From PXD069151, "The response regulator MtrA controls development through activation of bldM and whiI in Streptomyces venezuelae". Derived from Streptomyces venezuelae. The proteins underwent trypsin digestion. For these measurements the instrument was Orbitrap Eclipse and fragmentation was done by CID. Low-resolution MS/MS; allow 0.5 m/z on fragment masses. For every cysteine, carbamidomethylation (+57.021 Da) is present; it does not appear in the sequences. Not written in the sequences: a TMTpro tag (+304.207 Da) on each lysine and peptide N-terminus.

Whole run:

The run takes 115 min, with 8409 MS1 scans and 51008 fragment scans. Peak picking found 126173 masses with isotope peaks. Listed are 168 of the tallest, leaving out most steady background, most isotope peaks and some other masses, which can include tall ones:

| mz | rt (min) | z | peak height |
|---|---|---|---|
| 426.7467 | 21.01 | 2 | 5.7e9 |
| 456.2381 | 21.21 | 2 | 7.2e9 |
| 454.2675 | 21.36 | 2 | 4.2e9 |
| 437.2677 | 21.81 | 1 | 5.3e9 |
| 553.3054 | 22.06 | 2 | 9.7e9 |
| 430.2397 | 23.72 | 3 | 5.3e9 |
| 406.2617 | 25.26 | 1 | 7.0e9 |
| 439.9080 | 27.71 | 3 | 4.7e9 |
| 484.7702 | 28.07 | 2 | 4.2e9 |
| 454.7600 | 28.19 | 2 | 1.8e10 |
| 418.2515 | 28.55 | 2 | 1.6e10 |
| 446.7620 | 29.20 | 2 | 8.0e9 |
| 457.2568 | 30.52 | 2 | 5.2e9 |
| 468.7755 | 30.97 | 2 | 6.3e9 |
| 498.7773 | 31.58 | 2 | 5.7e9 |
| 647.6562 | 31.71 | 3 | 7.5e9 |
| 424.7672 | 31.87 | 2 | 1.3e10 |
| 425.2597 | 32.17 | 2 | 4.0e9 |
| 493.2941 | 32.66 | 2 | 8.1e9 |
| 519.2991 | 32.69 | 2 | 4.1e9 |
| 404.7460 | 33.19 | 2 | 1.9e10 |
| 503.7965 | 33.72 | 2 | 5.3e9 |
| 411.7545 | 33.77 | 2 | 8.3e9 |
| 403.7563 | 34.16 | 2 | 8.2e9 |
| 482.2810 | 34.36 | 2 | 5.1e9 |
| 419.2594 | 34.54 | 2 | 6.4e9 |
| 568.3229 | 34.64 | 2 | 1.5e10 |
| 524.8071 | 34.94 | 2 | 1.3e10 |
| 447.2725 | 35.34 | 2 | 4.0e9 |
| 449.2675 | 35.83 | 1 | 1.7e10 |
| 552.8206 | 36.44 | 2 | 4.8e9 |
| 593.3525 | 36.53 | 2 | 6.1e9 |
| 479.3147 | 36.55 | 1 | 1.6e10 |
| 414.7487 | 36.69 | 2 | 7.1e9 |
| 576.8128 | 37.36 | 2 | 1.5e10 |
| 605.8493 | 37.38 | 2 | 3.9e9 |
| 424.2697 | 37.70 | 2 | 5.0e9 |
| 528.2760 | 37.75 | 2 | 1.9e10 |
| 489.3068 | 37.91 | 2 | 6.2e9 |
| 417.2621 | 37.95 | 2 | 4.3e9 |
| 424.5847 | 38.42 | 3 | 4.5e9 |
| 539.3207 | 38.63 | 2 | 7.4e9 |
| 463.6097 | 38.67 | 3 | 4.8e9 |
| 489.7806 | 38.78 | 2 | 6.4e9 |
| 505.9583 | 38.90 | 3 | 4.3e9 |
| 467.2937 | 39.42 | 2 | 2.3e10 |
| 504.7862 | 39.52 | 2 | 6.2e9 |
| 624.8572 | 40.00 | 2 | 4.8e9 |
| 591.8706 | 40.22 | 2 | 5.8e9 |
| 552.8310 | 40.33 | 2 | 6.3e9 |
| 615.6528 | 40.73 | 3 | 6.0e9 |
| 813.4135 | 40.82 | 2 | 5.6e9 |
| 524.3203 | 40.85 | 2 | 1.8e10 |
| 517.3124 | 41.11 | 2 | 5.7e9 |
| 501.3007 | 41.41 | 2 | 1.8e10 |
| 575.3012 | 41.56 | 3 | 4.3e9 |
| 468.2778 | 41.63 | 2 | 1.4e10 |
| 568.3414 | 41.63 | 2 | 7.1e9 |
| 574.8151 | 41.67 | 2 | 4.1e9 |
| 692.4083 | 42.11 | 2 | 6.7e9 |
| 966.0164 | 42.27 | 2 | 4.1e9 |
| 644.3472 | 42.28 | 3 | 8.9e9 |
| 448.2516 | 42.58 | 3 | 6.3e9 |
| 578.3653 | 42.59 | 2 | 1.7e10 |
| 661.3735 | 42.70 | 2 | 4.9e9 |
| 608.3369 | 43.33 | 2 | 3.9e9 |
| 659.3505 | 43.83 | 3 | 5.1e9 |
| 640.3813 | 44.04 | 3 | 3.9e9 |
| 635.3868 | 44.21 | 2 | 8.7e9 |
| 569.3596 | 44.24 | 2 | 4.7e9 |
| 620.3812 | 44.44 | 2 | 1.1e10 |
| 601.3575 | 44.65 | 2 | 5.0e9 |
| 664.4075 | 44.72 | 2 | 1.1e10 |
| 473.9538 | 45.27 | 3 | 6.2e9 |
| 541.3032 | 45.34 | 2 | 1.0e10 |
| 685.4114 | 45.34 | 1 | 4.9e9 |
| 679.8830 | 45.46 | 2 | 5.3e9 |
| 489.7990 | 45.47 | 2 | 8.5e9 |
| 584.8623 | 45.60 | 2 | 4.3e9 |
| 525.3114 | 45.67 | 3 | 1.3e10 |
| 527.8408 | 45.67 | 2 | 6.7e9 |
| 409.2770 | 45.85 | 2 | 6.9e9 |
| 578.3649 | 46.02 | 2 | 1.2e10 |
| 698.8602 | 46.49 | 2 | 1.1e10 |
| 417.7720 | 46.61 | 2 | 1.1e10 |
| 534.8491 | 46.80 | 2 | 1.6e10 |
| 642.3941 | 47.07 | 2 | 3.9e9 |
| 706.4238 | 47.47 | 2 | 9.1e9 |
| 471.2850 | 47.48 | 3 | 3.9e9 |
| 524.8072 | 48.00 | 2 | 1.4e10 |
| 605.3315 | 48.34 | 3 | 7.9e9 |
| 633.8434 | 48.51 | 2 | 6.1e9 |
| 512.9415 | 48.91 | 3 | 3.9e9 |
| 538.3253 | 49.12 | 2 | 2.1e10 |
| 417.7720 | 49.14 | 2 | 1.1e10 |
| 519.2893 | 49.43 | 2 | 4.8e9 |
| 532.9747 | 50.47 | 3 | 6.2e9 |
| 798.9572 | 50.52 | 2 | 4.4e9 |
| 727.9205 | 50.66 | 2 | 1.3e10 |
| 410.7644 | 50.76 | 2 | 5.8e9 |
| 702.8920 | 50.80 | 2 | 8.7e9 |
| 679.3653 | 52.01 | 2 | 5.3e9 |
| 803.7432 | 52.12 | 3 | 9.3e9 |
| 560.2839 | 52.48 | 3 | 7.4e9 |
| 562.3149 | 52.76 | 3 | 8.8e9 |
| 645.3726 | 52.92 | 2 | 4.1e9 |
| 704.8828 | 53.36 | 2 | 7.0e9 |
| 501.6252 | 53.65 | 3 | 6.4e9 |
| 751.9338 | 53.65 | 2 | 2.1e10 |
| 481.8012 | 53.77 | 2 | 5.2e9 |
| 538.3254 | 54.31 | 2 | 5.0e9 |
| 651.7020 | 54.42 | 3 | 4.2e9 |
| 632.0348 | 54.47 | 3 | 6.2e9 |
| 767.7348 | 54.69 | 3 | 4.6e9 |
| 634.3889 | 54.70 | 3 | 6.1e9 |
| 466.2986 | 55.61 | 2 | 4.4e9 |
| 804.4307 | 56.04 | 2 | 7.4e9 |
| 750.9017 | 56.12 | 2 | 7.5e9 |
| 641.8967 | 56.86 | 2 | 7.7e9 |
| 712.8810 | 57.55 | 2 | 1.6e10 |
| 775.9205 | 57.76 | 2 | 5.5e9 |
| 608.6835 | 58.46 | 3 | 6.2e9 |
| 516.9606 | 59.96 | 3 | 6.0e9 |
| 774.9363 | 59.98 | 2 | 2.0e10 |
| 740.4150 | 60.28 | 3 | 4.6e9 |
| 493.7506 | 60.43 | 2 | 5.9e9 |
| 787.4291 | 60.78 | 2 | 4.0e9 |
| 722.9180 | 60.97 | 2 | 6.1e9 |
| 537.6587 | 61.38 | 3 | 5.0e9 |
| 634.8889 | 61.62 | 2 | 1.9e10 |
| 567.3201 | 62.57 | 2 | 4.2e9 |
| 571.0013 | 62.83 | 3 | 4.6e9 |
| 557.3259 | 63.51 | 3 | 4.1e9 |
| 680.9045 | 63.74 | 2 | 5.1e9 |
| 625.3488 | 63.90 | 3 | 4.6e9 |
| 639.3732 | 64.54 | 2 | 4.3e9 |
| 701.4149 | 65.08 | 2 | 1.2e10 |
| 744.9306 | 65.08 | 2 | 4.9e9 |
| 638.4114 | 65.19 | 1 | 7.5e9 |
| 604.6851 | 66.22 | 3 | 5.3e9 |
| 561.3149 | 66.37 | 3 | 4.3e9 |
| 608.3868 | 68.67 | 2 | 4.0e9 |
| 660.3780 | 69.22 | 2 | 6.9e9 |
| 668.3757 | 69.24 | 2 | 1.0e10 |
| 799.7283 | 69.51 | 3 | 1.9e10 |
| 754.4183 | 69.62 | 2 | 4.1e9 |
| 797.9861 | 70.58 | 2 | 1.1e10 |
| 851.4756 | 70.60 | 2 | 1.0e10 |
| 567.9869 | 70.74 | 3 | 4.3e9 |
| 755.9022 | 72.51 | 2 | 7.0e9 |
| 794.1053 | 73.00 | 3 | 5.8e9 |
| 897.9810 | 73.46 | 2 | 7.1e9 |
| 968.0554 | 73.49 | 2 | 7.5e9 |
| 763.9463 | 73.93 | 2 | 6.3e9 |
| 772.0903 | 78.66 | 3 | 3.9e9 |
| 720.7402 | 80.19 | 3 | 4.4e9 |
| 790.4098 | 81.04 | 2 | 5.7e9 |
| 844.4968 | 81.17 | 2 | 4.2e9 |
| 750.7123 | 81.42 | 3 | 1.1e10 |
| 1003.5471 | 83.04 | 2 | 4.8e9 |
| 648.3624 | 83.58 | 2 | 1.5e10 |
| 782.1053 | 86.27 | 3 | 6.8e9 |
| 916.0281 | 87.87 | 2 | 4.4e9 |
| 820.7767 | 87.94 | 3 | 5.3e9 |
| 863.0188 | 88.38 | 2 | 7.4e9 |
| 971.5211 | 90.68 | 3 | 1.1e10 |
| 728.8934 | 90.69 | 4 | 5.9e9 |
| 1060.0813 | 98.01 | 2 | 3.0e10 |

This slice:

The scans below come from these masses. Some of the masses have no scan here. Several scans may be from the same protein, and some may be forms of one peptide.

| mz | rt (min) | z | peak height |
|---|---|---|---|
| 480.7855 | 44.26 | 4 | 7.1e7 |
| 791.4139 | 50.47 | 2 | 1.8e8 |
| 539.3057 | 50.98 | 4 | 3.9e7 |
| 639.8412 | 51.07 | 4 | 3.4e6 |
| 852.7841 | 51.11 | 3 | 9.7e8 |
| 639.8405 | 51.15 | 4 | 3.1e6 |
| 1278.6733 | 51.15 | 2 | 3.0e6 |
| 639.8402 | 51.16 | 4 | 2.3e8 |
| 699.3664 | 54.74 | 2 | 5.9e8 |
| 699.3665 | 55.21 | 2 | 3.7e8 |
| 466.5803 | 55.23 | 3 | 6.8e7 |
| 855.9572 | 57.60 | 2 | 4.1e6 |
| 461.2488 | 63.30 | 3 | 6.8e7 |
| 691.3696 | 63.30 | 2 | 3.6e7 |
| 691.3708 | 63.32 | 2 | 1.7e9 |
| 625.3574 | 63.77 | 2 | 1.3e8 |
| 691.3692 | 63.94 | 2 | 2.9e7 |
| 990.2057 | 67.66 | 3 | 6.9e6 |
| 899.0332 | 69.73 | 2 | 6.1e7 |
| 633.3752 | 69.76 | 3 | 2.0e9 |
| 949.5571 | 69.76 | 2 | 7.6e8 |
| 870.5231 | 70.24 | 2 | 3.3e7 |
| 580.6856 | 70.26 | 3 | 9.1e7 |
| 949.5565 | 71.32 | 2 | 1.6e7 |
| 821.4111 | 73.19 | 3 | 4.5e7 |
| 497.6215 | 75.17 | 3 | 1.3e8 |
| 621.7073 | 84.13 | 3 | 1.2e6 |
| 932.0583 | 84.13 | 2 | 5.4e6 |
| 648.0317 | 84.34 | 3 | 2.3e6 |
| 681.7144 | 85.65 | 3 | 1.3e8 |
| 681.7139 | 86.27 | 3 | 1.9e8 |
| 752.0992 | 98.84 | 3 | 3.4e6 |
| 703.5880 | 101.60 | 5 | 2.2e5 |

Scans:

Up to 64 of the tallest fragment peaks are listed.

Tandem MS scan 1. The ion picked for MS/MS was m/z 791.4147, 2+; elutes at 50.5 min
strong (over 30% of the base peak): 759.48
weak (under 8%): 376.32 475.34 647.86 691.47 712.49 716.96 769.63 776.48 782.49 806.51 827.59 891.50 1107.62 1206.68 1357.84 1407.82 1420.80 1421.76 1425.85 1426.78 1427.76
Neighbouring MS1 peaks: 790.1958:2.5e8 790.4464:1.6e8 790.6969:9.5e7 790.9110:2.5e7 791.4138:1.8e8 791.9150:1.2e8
Interpreted peaks:
376.32 b1
475.34 b2
691.47 b4
759.48 y7-NH3
776.48 y7
782.49 parent-H2O(2+)
806.51 b5
891.50 y8
1107.62 y10
1407.82 b11
Interpretation: AVTDDAAM(ox)QALR - 0.90
Source protein: Tryptophan synthase beta chain (trpB, A0A5P2B8N0)

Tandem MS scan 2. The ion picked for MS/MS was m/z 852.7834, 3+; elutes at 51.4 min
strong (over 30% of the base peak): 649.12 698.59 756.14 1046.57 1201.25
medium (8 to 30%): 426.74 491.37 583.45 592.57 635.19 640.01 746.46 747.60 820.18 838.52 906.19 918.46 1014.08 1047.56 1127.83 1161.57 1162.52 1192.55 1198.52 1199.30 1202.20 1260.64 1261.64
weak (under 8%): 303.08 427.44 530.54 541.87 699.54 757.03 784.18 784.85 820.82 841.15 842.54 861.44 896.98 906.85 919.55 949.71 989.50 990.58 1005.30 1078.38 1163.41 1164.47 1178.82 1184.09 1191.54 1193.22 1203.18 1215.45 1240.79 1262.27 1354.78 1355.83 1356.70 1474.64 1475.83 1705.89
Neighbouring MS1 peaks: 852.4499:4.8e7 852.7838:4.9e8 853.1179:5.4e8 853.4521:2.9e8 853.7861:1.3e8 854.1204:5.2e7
Interpreted peaks:
303.08 y3
426.74 b2(2+)
491.37 b3(2+)
541.87 b4(2+)
583.45 b5-H2O(2+)
592.57 b5(2+)
640.01 b6-H2O(2+)
649.12 b6(2+)
698.59 b7(2+)
746.46 y7
747.60 y7 13C
756.14 b8(2+)
820.18 b10(2+)
861.44 y8
896.98 b12-H2O(2+)
906.19 b12(2+)
918.46 y9
919.55 y9 13C
949.71 b13(2+)
989.50 y10
990.58 y10 13C
1014.08 b14(2+)
1046.57 y11
1047.56 y11 13C
1078.38 b15(2+)
1127.83 b16(2+)
1161.57 y12
1162.52 y12 13C
1191.54 b18(2+)
1260.64 y13
1261.64 y13 13C
1474.64 y15
Interpretation: KDETTIVDGAGDSEQVAGR - 0.99
Source protein: Chaperonin GroEL (groL, A0A5P2AT64)

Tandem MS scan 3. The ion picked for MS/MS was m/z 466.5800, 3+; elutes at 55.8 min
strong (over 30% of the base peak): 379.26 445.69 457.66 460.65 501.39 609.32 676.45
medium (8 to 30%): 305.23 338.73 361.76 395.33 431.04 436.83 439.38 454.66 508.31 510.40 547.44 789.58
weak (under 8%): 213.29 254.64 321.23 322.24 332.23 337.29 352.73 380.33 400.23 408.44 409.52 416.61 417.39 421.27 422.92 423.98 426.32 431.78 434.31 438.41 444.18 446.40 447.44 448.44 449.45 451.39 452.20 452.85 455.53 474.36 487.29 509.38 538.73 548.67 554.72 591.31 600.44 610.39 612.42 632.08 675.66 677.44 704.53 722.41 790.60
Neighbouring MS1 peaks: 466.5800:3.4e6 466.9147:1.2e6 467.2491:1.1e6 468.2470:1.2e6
Interpreted peaks:
254.64 y4(2+)
305.23 y5(2+) or y2-NH3
322.24 y2
338.73 b3(2+)
361.76 y6(2+)
379.26 y3
380.33 y3 13C
395.33 b4(2+)
426.32 y7(2+)
434.31 b1
436.83 b5-H2O(2+)
445.69 b5(2+)
460.65 parent-H2O(3+)
501.39 b6-H2O(2+)
508.31 y4
509.38 y4 13C
510.40 b6(2+)
547.44 b2
609.32 y5
610.39 y5 13C
612.42 b8(2+)
676.45 b3
677.44 b3 13C
722.41 y6
789.58 b4
790.60 b4 13C
Interpretation: ELELTEGM(ox)R - 0.99
Source protein: Chaperonin GroEL (groL, A0A5P2AT64)

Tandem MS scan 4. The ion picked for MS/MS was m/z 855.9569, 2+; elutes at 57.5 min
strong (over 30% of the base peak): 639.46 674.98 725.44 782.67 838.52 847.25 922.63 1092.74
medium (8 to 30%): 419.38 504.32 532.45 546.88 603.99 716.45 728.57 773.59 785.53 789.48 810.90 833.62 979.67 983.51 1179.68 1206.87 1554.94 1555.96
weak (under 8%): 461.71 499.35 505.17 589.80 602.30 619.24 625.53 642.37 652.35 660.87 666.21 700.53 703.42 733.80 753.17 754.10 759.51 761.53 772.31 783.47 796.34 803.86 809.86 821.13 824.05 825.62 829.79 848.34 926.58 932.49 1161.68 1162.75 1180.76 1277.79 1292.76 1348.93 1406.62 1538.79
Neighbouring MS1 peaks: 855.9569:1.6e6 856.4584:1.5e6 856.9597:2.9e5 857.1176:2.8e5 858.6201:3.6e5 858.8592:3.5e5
Interpreted peaks:
419.38 b1
504.32 a2
532.45 b2
546.88 b8(2+)
602.30 y6-NH3
603.99 b9(2+)
619.24 y6
639.46 b10(2+)
674.98 b11(2+)
700.53 a4
725.44 b12(2+)
728.57 b4
773.59 b13-H2O(2+)
782.67 b13(2+)
785.53 b5
789.48 y8
847.25 parent-H2O(2+)
922.63 b6
926.58 y9
979.67 b7
983.51 y10
1092.74 b8
1161.68 y12-H2O
1179.68 y12
1180.76 y12 13C
1206.87 b9
1277.79 b10
1292.76 y13
1348.93 b11
Interpretation: NLPVGHGLNAATNE - 0.99
Source protein: Chaperonin GroEL (groL, A0A5P2AT64)

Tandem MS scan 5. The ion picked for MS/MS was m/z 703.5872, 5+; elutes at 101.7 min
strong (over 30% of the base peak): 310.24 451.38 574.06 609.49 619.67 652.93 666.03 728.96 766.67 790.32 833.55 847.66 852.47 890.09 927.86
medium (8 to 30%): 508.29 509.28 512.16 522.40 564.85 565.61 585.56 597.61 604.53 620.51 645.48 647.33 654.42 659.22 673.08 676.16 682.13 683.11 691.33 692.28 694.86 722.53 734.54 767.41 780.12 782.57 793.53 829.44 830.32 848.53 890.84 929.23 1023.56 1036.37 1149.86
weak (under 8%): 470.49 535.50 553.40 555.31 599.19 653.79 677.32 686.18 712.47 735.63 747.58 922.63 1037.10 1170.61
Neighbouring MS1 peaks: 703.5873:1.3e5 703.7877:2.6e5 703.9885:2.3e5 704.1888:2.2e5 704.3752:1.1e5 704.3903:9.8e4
Interpreted peaks:
310.24 y3(2+)
451.38 y1
522.40 y2
574.06 y8(2+)
604.53 b9(2+)
609.49 y9(2+)
619.67 y3
620.51 y3 13C
666.03 y10(2+)
712.47 b4-NH3
722.53 y11(2+)
734.54 y4
735.63 y4 13C
780.12 y12(2+)
847.66 y5 or b14(2+)
929.23 b15(2+)
1036.37 b17(2+)
Interpretation: N(deam)LPVGHGLNAATNEYVDLIAEGIIDPAK - 0.45; alternatively NLPVGHGLN(deam)AATNEYVDLIAEGIIDPAK - 0.30; alternatively NLPVGHGLNAATN(deam)EYVDLIAEGIIDPAK - 0.15
Source protein: Chaperonin GroEL (groL, A0A5P2AT64)

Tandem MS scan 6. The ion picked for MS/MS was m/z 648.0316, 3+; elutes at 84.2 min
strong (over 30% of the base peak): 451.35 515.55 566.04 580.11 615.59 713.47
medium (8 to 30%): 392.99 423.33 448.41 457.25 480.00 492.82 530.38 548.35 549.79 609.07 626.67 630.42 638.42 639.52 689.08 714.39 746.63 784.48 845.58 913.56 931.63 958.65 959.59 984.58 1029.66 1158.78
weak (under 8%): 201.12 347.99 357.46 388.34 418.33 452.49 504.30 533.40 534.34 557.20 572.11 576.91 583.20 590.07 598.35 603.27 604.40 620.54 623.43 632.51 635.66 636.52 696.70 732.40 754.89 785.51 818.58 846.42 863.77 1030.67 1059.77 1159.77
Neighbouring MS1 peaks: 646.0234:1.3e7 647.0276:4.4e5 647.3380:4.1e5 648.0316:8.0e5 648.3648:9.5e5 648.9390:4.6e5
Interpreted peaks:
392.99 y4(2+)
423.33 b5(2+)
451.35 y1
452.49 y1 13C
457.25 y5(2+)
480.00 b6(2+)
492.82 y6(2+)
515.55 b7(2+)
548.35 y2-H2O
549.79 y7(2+)
580.11 b8(2+)
615.59 b9(2+)
689.08 b10(2+)
713.47 y3
714.39 y3 13C
732.40 b4
746.63 b11(2+) or y11-H2O(2+)
784.48 y4
785.51 y4 13C
845.58 b5
846.42 b5 13C
913.56 y5
958.65 b6
984.58 y6
1029.66 b7
1030.67 b7 13C
1158.78 b8
1159.77 b8 13C
Interpretation: QIGELIAEAM(ox)DK - 0.98
Source protein: Chaperonin GroEL (groL, A0A5P2AT64)

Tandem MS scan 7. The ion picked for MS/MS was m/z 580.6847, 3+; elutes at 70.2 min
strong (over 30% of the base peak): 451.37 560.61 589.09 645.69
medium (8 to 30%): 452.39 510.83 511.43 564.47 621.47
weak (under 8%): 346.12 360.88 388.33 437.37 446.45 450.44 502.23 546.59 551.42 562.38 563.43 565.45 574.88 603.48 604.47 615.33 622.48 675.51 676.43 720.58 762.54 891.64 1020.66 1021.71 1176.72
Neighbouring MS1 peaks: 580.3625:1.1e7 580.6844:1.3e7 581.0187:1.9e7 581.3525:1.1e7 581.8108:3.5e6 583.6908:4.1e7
Interpreted peaks:
437.37 b6-H2O(2+)
446.45 b6(2+)
451.37 y1
452.39 y1 13C
510.83 b7(2+)
560.61 b8(2+)
562.38 b3
564.47 y2
565.45 y2 13C
574.88 parent-H2O(3+)
589.09 b9(2+)
603.48 y3-H2O
604.47 y3-H2O 13C
621.47 y3
622.48 y3 13C
645.69 b10(2+)
675.51 b4
676.43 b4 13C
720.58 y4
762.54 b5
891.64 b6
1020.66 b7
1021.71 b7 13C
1176.72 b9
Interpretation: GTVISEEVGLK - 0.99
Source protein: Chaperonin GroEL (groL, A0A5P2AT64)

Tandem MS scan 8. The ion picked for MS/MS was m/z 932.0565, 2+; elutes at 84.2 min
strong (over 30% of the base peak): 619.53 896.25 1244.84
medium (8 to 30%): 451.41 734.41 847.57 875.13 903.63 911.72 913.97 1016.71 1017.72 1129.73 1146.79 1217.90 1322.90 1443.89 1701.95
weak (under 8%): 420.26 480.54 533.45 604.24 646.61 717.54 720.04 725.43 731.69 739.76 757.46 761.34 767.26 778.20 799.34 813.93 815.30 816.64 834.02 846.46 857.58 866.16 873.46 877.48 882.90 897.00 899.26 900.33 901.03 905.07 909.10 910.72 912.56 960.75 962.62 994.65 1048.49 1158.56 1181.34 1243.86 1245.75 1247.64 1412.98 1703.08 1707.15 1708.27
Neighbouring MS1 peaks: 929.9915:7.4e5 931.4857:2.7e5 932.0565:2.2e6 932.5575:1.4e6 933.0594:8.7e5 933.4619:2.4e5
Interpreted peaks:
420.26 b1
451.41 y1
533.45 b2
619.53 y3
646.61 b3
734.41 y4
846.46 b5
847.57 y5
903.63 b6
960.75 y6
1016.71 b7
1017.72 y7
1129.73 b8
1146.79 y8
1217.90 y9
1244.84 b9
1245.75 b9 13C
1412.98 b11
1443.89 y11
Interpretation: DLIAEGIIDPAK - 0.99
Source protein: Chaperonin GroEL (groL, A0A5P2AT64)

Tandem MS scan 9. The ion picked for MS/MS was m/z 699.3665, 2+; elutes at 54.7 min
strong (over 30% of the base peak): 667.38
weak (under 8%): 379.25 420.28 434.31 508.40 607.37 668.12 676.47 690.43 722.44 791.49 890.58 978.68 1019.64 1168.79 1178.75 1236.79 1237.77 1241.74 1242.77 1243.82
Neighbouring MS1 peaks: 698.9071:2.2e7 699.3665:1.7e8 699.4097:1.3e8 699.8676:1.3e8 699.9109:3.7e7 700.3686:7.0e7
Same neutral mass as scan 3, at another charge. The peaks in common include scan 3's b1, b3 and y3.
Interpreted peaks:
379.25 y3
434.31 b1
676.47 b3
690.43 parent-H2O(2+)
890.58 b5
1019.64 b6
Interpretation: ELELTEGM(ox)R - 0.80
Source protein: Chaperonin GroEL (groL, A0A5P2AT64), if the peptide is right

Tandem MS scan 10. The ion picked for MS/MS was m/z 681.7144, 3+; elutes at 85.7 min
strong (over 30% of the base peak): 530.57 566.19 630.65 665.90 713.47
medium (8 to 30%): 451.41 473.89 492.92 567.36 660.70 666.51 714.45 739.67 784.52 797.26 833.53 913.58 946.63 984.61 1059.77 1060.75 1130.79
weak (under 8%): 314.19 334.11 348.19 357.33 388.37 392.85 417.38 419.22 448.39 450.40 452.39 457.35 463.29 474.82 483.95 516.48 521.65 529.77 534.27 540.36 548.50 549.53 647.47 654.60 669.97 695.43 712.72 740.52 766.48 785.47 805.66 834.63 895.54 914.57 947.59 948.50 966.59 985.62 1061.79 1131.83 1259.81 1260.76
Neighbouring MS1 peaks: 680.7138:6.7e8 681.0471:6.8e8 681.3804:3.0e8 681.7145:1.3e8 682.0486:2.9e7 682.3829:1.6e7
Against scan 6, this peptide measures about 101.05 Da heavier. Recurring here: scan 6's y1, y3, y4, y4(2+), y5, y5(2+), y6 and y6(2+). Moved by the same mass, divided by the ion's charge: that scan's b4 to 833.53 (b5 here), b5 to 946.63 (b6 here), b5(2+) to 473.89 (b6(2+) here), b6 to 1059.77 (b7 here), b6(2+) to 530.57 (b7(2+) here).
Interpreted peaks:
357.33 y3(2+)
392.85 y4(2+)
451.41 y1
452.39 y1 13C
457.35 y5(2+)
473.89 b6(2+)
483.95 y6-H2O(2+)
492.92 y6(2+)
530.57 b7(2+)
534.27 b2
548.50 y2-H2O
566.19 b8(2+)
630.65 b9(2+)
647.47 b3
665.90 b10(2+)
695.43 y3-H2O
713.47 y3
714.45 y3 13C
739.67 b11(2+)
784.52 y4
785.47 y4 13C
797.26 b12(2+)
833.53 b5
834.63 b5 13C
913.58 y5
914.57 y5 13C
946.63 b6
947.59 b6 13C
984.61 y6
985.62 y6 13C
1059.77 b7
1060.75 b7 13C
1130.79 b8
1131.83 b8 13C
1259.81 b9
1260.76 b9 13C
Interpretation: TQIGELIAEAM(ox)DK - 0.99
Source protein: Chaperonin GroEL (groL, A0A5P2AT64)

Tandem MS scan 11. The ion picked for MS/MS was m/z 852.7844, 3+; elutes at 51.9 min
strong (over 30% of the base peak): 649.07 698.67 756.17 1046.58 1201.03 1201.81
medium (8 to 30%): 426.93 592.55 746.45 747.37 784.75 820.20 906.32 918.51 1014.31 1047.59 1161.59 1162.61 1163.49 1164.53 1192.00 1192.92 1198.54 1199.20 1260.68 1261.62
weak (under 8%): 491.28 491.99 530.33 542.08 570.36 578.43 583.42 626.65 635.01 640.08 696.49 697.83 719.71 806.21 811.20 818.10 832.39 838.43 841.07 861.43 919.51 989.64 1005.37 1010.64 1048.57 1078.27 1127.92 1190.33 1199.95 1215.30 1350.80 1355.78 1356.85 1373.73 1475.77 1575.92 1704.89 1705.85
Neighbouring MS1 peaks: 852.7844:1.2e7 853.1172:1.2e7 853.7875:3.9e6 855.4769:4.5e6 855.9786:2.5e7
The same precursor as scan 2. Recurring here: that scan's b18(2+), y7, y8, y9, y10, y11, y12 and y13.
Interpreted peaks:
426.93 b2(2+)
491.28 b3(2+)
530.33 y5
542.08 b4(2+)
592.55 b5(2+)
649.07 b6(2+)
698.67 b7(2+)
746.45 y7
747.37 y7 13C
756.17 b8(2+)
784.75 b9(2+)
811.20 b10-H2O(2+)
820.20 b10(2+)
861.43 y8
906.32 b12(2+)
918.51 y9
919.51 y9 13C
989.64 y10
1014.31 b14(2+)
1046.58 y11
1047.59 y11 13C
1078.27 b15(2+)
1127.92 b16(2+)
1161.59 y12
1162.61 y12 13C
1192.00 b18(2+)
1260.68 y13
1261.62 y13 13C
1355.78 y14-H2O
1356.85 y14-H2O 13C
1373.73 y14
1575.92 y16
1704.89 y17
1705.85 y17 13C
Interpretation: KDETTIVDGAGDSEQVAGR - 0.99
Source protein: Chaperonin GroEL (groL, A0A5P2AT64)

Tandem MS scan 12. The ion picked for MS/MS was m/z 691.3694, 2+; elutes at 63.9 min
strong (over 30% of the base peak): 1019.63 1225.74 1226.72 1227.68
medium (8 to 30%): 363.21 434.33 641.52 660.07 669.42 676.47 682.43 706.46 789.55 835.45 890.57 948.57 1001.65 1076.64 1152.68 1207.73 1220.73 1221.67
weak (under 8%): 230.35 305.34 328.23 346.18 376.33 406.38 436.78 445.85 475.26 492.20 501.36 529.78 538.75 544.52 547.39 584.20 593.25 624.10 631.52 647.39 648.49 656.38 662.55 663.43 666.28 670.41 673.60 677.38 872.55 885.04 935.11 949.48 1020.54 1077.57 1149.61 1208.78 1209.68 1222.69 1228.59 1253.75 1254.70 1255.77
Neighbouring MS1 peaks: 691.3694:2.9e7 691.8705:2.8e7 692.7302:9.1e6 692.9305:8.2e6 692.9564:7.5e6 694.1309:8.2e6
Against scan 3, this peptide measures about 15.99 Da lighter. Shared peaks include scan 3's b1, b2, b3 and b4. Shifted by that mass: that scan's y3 to 363.21, y5 to 593.25, y6 to 706.46.
Interpreted peaks:
346.18 y3-NH3
363.21 y3
406.38 a1
434.33 b1
475.26 y4-NH3
547.39 b2
593.25 y5
676.47 b3
677.38 b3 13C
682.43 parent-H2O(2+)
706.46 y6
789.55 b4
835.45 y7
872.55 b5-H2O
890.57 b5
948.57 y8
949.48 y8 13C
1001.65 b6-H2O
1019.63 b6
1020.54 b6 13C
1076.64 b7
1077.57 b7 13C
1207.73 b8
1208.78 b8 13C
Interpretation: ELELTEGMR - 0.99
Source protein: Chaperonin GroEL (groL, A0A5P2AT64)

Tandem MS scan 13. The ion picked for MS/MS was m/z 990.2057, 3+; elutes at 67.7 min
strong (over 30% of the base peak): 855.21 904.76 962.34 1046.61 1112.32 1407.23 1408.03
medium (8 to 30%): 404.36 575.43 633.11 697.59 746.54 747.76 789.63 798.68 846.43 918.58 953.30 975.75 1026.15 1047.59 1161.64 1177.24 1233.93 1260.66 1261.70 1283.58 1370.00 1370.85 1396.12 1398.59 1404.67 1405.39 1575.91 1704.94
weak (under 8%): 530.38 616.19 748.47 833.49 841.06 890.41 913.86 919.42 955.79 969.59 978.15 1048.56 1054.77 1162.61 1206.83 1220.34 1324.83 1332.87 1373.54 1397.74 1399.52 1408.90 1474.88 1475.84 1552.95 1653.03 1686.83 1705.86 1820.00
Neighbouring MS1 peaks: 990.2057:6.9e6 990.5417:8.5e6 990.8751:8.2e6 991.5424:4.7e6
Against scan 11, the neutral mass is about 412.26 Da heavier. The peaks in common include scan 11's y5, y7, y9, y11, y12, y13, y16 and y17. Shifted by that mass, divided by the ion's charge: scan 11's b2(2+) to 633.11 (b6(2+) here), b3(2+) to 697.59 (b7(2+) here), b5(2+) to 798.68 (b9(2+) here), b6(2+) to 855.21 (b10(2+) here), b7(2+) to 904.76 (b11(2+) here).
Interpreted peaks:
404.36 b1
530.38 y5
575.43 b5(2+)
633.11 b6(2+)
697.59 b7(2+)
746.54 y7
798.68 b9(2+)
855.21 b10(2+)
904.76 b11(2+)
918.58 y9
919.42 y9 13C
953.30 b12-H2O(2+)
962.34 b12(2+)
1026.15 b14(2+)
1046.61 y11
1047.59 y11 13C
1054.77 b15(2+)
1112.32 b16(2+)
1161.64 y12
1162.61 y12 13C
1177.24 y20(2+)
1220.34 b18(2+)
1233.93 y21(2+)
1260.66 y13
1261.70 y13 13C
1283.58 y22(2+)
1324.83 b20-H2O(2+)
1397.74 b22(2+)
1474.88 y15
1475.84 y15 13C
1575.91 y16
1686.83 y17-H2O
1704.94 y17
1705.86 y17 13C
1820.00 y18
Interpretation: VVITKDETTIVDGAGDSEQVAGR - 0.99
Source protein: Chaperonin GroEL (groL, A0A5P2AT64)

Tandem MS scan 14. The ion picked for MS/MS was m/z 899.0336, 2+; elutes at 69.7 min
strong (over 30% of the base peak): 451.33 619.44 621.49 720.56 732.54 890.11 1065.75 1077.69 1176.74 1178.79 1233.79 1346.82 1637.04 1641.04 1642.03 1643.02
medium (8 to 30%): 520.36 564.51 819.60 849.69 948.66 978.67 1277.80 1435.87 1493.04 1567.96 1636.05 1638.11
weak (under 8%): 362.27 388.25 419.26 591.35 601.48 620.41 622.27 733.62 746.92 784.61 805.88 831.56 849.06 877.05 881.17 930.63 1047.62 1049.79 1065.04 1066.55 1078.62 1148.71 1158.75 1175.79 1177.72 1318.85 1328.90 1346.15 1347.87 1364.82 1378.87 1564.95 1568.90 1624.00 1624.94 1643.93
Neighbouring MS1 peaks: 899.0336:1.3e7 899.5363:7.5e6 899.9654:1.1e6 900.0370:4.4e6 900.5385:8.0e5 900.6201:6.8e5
Compared with scan 7, the neutral mass is about 57.02 Da heavier. Shared peaks include scan 7's y1, y2, y3 and y4. Shifted by that mass: that scan's b3 to 619.44 (b4 here), b4 to 732.54 (b5 here), b5 to 819.60 (b6 here), b6 to 948.66 (b7 here), b7 to 1077.69 (b8 here).
Interpreted peaks:
362.27 b1
419.26 b2
451.33 y1
520.36 b3
564.51 y2
601.48 b4-H2O
619.44 b4
620.41 b4 13C
621.49 y3
720.56 y4
732.54 b5
733.62 b5 13C
819.60 b6
831.56 y5-H2O
849.69 y5
890.11 parent-H2O(2+)
930.63 b7-H2O
948.66 b7
978.67 y6
1047.62 y7-H2O
1065.75 y7
1077.69 b8
1078.62 b8 13C
1148.71 a9
1158.75 b9-H2O
1176.74 b9
1177.72 b9 13C
1178.79 y8
1233.79 b10
1277.80 y9
1318.85 a11
1328.90 b11-H2O
1346.82 b11
1347.87 b11 13C
1378.87 y10
1435.87 y11
Interpretation: GGTVISEEVGLK - 0.99
Source protein: Chaperonin GroEL (groL, A0A5P2AT64)

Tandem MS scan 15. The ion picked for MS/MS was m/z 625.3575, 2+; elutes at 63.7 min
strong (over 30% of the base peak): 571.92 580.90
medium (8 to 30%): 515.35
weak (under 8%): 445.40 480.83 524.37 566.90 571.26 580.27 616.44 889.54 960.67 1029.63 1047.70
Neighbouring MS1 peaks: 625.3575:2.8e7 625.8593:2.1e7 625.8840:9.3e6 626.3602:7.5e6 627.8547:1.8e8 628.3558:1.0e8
Interpreted peaks:
445.40 b2-H2O
616.44 parent-H2O(2+)
889.54 b6
960.67 b7
1029.63 b8-H2O
1047.70 b8
Interpretation: SALQNAASIA - 0.90
Source protein: Chaperonin GroEL (groL, A0A5P2AT64)

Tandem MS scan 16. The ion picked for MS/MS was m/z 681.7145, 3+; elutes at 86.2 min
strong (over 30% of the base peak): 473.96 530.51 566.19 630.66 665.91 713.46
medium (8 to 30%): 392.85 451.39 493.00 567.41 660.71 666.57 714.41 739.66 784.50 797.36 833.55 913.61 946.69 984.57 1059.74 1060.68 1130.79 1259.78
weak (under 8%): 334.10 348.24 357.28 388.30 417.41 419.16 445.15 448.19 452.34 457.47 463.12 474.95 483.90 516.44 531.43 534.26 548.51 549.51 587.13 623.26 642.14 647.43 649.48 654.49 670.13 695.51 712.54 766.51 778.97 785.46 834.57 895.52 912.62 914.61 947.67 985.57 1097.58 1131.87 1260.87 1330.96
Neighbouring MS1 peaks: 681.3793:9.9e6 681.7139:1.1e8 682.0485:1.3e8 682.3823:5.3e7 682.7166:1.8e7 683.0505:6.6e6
Same precursor as scan 10. Recurring here: scan 10's y3, y3(2+), y4, y4(2+), y5, y5(2+), y6 and y6(2+).
Interpreted peaks:
357.28 y3(2+)
392.85 y4(2+)
451.39 y1
452.34 y1 13C
457.47 y5(2+)
473.96 b6(2+)
483.90 y6-H2O(2+)
493.00 y6(2+)
516.44 b2-H2O
530.51 b7(2+)
534.26 b2
548.51 y2-H2O
566.19 b8(2+)
630.66 b9(2+)
647.43 b3
665.91 b10(2+)
695.51 y3-H2O
713.46 y3
714.41 y3 13C
739.66 b11(2+)
766.51 y4-H2O
784.50 y4
785.46 y4 13C
797.36 b12(2+)
833.55 b5
834.57 b5 13C
895.52 y5-H2O
913.61 y5
914.61 y5 13C
946.69 b6
947.67 b6 13C
984.57 y6
985.57 y6 13C
1059.74 b7
1060.68 b7 13C
1097.58 y7
1130.79 b8
1131.87 b8 13C
1259.78 b9
1260.87 b9 13C
1330.96 b10
Interpretation: TQIGELIAEAM(ox)DK - 0.99
Source protein: Chaperonin GroEL (groL, A0A5P2AT64)

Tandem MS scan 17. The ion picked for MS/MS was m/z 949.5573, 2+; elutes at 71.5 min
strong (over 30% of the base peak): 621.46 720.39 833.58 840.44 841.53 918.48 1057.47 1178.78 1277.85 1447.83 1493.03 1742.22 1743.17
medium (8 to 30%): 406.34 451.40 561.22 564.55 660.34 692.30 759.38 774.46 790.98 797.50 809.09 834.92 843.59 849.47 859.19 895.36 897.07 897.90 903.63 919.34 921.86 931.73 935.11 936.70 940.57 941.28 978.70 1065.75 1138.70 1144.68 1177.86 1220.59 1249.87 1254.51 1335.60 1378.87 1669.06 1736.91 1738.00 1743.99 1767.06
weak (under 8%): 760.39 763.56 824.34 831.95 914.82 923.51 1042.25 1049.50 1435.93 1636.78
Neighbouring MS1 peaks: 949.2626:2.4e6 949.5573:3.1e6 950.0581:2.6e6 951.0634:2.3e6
Compared with scan 14, this peptide measures about 101.05 Da heavier. The peaks in common include scan 14's y2, y5, y6, y7, y8, y9, y10 and y11. Moved by the same mass: that scan's b5 to 833.58 (b6 here), b7 to 1049.50 (b8 here), b11 to 1447.83 (b12 here).
Interpreted peaks:
406.34 b1
451.40 y1
564.55 y2
621.46 y3 or b4
720.39 b5 or y4
833.58 b6
849.47 y5
940.57 parent-H2O(2+)
978.70 y6
1049.50 b8
1065.75 y7
1178.78 y8
1277.85 y9
1378.87 y10
1435.93 y11
1447.83 b12
1493.03 y12
Interpretation: TGGTVISEEVGLK - 0.99
Source protein: Chaperonin GroEL (groL, A0A5P2AT64)

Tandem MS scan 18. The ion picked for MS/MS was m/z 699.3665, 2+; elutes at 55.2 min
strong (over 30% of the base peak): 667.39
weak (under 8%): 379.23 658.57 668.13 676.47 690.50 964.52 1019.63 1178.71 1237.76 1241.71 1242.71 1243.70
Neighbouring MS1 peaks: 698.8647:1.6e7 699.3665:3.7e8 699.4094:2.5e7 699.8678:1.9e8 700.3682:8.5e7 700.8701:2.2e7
Compared with scan 12, the neutral mass is about 15.99 Da heavier. The peaks in common include scan 12's b3 and b6. Moved by the same mass: that scan's y3 to 379.23.
Interpreted peaks:
379.23 y3
676.47 b3
690.50 parent-H2O(2+)
1019.63 b6
Interpretation: ELELTEGM(ox)R - 0.80
Source protein: Chaperonin GroEL (groL, A0A5P2AT64), if the peptide is right

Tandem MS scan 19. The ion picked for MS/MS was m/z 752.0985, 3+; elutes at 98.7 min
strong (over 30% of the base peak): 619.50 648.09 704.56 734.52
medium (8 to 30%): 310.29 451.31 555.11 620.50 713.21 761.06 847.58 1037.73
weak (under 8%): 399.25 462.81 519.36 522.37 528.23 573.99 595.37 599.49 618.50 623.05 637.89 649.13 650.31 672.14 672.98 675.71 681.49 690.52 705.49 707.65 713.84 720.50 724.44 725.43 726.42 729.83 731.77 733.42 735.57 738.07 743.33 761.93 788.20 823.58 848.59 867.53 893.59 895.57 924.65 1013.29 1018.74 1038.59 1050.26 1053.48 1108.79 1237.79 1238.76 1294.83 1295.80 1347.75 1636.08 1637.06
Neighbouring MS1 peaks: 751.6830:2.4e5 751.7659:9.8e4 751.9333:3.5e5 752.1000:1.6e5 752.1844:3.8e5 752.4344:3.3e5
Against scan 8, this peptide measures about 391.18 Da heavier. Shared peaks include scan 8's y1, y3, y4 and y5. Moved by the same mass: that scan's b2 to 924.65 (b5 here), b3 to 1037.73 (b6 here), b5 to 1237.79 (b8 here), b6 to 1294.83 (b9 here), b9 to 1636.08 (b12 here).
Interpreted peaks:
310.29 y3(2+)
451.31 y1
522.37 y2
555.11 b7(2+)
573.99 y8(2+)
619.50 y3
620.50 y3 13C
648.09 b9(2+)
704.56 b10(2+)
734.52 y4
735.57 y4 13C
761.06 b11(2+)
847.58 y5
848.59 y5 13C
893.59 b14-H2O(2+)
924.65 b5
1037.73 b6
1038.59 b6 13C
1108.79 b7
1237.79 b8
1294.83 b9
1295.80 b9 13C
1636.08 b12
1637.06 b12 13C
Interpretation: EYVDLIAEGIIDPAK - 0.99
Source protein: Chaperonin GroEL (groL, A0A5P2AT64)

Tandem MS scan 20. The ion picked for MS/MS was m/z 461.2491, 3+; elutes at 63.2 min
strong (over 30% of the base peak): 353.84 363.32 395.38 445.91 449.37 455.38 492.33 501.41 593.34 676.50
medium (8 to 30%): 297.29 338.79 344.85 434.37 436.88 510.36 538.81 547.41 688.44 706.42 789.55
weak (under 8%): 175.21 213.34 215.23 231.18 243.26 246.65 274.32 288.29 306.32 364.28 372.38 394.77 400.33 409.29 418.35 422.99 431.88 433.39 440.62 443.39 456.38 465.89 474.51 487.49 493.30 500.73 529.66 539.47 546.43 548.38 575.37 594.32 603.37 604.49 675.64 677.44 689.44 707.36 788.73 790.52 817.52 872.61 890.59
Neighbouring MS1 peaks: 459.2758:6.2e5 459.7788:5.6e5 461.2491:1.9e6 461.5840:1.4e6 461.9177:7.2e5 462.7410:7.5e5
Same neutral mass as scan 12, at another charge. The peaks in common include that scan's b1, b2, b3, b4, b5, y3, y5 and y6.
Interpreted peaks:
175.21 y1
297.29 y5(2+)
306.32 y2
338.79 b3(2+)
344.85 y6-H2O(2+)
353.84 y6(2+)
363.32 y3
364.28 y3 13C
395.38 b4(2+)
409.29 y7-H2O(2+)
418.35 y7(2+)
434.37 b1
436.88 b5-H2O(2+)
445.91 b5(2+)
455.38 parent-H2O(3+)
465.89 y8-H2O(2+)
492.33 y4
493.30 y4 13C
501.41 b6-H2O(2+)
510.36 b6(2+)
538.81 b7(2+)
547.41 b2
548.38 b2 13C
593.34 y5
594.32 y5 13C
604.49 b8(2+)
676.50 b3
677.44 b3 13C
688.44 y6-H2O
689.44 y6-H2O 13C
706.42 y6
707.36 y6 13C
789.55 b4
790.52 b4 13C
817.52 y7-H2O
890.59 b5
Interpretation: ELELTEGMR - 0.99
Source protein: Chaperonin GroEL (groL, A0A5P2AT64)

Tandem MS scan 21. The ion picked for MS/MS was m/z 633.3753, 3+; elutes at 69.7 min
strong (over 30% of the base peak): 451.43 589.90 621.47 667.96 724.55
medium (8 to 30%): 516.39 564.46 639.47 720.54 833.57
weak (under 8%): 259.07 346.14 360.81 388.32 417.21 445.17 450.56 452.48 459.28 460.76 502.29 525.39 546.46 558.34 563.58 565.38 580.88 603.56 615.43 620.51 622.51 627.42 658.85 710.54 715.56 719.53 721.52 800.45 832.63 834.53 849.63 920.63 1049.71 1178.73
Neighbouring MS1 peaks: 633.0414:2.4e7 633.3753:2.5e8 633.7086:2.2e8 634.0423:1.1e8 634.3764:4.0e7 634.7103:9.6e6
The same neutral mass as scan 17, in a different charge state, but 2 min earlier. Shared peaks include scan 17's b6, b8, y1, y2 and y5.
Interpreted peaks:
417.21 b6(2+)
451.43 y1
452.48 y1 13C
460.76 b7(2+)
502.29 b3-H2O
516.39 b8-H2O(2+)
525.39 b8(2+)
564.46 y2
565.38 y2 13C
589.90 y8(2+) or b9(2+)
621.47 y3 or b4
627.42 parent-H2O(3+)
639.47 y9(2+) or b10(2+)
667.96 b11(2+)
720.54 y4
721.52 y4 13C
724.55 b12(2+)
833.57 b6
834.53 b6 13C
849.63 y5
920.63 b7
1049.71 b8
Interpretation: TGGTVISEEVGLK - 0.99
Source protein: Chaperonin GroEL (groL, A0A5P2AT64)

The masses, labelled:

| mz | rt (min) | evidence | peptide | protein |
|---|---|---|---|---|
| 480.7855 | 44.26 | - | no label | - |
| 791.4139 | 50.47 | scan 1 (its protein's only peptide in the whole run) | AVTDDAAM(ox)QALR | trpB (rests on one peptide) |
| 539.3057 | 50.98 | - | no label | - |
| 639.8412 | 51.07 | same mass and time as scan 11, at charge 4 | KDETTIVDGAGDSEQVAGR | groL |
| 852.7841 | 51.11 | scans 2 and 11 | KDETTIVDGAGDSEQVAGR | groL |
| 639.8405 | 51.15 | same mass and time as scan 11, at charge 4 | KDETTIVDGAGDSEQVAGR | groL |
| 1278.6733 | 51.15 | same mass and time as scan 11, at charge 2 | KDETTIVDGAGDSEQVAGR | groL |
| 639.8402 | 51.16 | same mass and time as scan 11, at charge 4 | KDETTIVDGAGDSEQVAGR | groL |
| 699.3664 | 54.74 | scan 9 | ELELTEGM(ox)R (uncertain) | groL, if the peptide is right |
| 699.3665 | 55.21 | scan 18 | ELELTEGM(ox)R (uncertain) | groL, if the peptide is right |
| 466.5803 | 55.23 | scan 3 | ELELTEGM(ox)R | groL |
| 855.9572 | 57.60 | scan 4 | NLPVGHGLNAATNE | groL |
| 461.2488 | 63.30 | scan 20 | ELELTEGMR | groL |
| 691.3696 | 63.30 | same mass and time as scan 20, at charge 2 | ELELTEGMR | groL |
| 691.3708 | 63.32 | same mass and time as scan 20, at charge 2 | ELELTEGMR | groL |
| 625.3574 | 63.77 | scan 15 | SALQNAASIA | groL |
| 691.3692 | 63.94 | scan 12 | ELELTEGMR | groL |
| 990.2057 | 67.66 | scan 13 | VVITKDETTIVDGAGDSEQVAGR | groL |
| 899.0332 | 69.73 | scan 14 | GGTVISEEVGLK | groL |
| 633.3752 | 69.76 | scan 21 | TGGTVISEEVGLK | groL |
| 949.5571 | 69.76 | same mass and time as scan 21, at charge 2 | TGGTVISEEVGLK | groL |
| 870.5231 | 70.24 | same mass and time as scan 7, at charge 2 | GTVISEEVGLK | groL |
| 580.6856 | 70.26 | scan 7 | GTVISEEVGLK | groL |
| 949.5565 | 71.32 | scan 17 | TGGTVISEEVGLK | groL |
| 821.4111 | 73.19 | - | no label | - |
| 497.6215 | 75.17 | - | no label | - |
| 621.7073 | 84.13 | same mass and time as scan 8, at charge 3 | DLIAEGIIDPAK | groL |
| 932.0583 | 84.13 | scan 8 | DLIAEGIIDPAK | groL |
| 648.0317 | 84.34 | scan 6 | QIGELIAEAM(ox)DK | groL |
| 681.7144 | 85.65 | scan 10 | TQIGELIAEAM(ox)DK | groL |
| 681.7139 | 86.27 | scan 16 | TQIGELIAEAM(ox)DK | groL |
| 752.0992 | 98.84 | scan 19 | EYVDLIAEGIIDPAK | groL |
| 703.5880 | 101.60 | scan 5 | N(deam)LPVGHGLNAATNEYVDLIAEGIIDPAK (site uncertain) | groL |

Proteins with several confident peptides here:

- Scans 2, 3, 4, 5, 6, 7, 8, 10, 11, 12, 13, 14, 15, 16, 17, 19, 20 and 21: 13 peptides of Chaperonin GroEL (groL, A0A5P2AT64). These scans cover residues 154-166, 184-192, 294-306, 321-343, 470-497 and 501-510 of its 542 residues. Scans 9 and 18 may belong here too.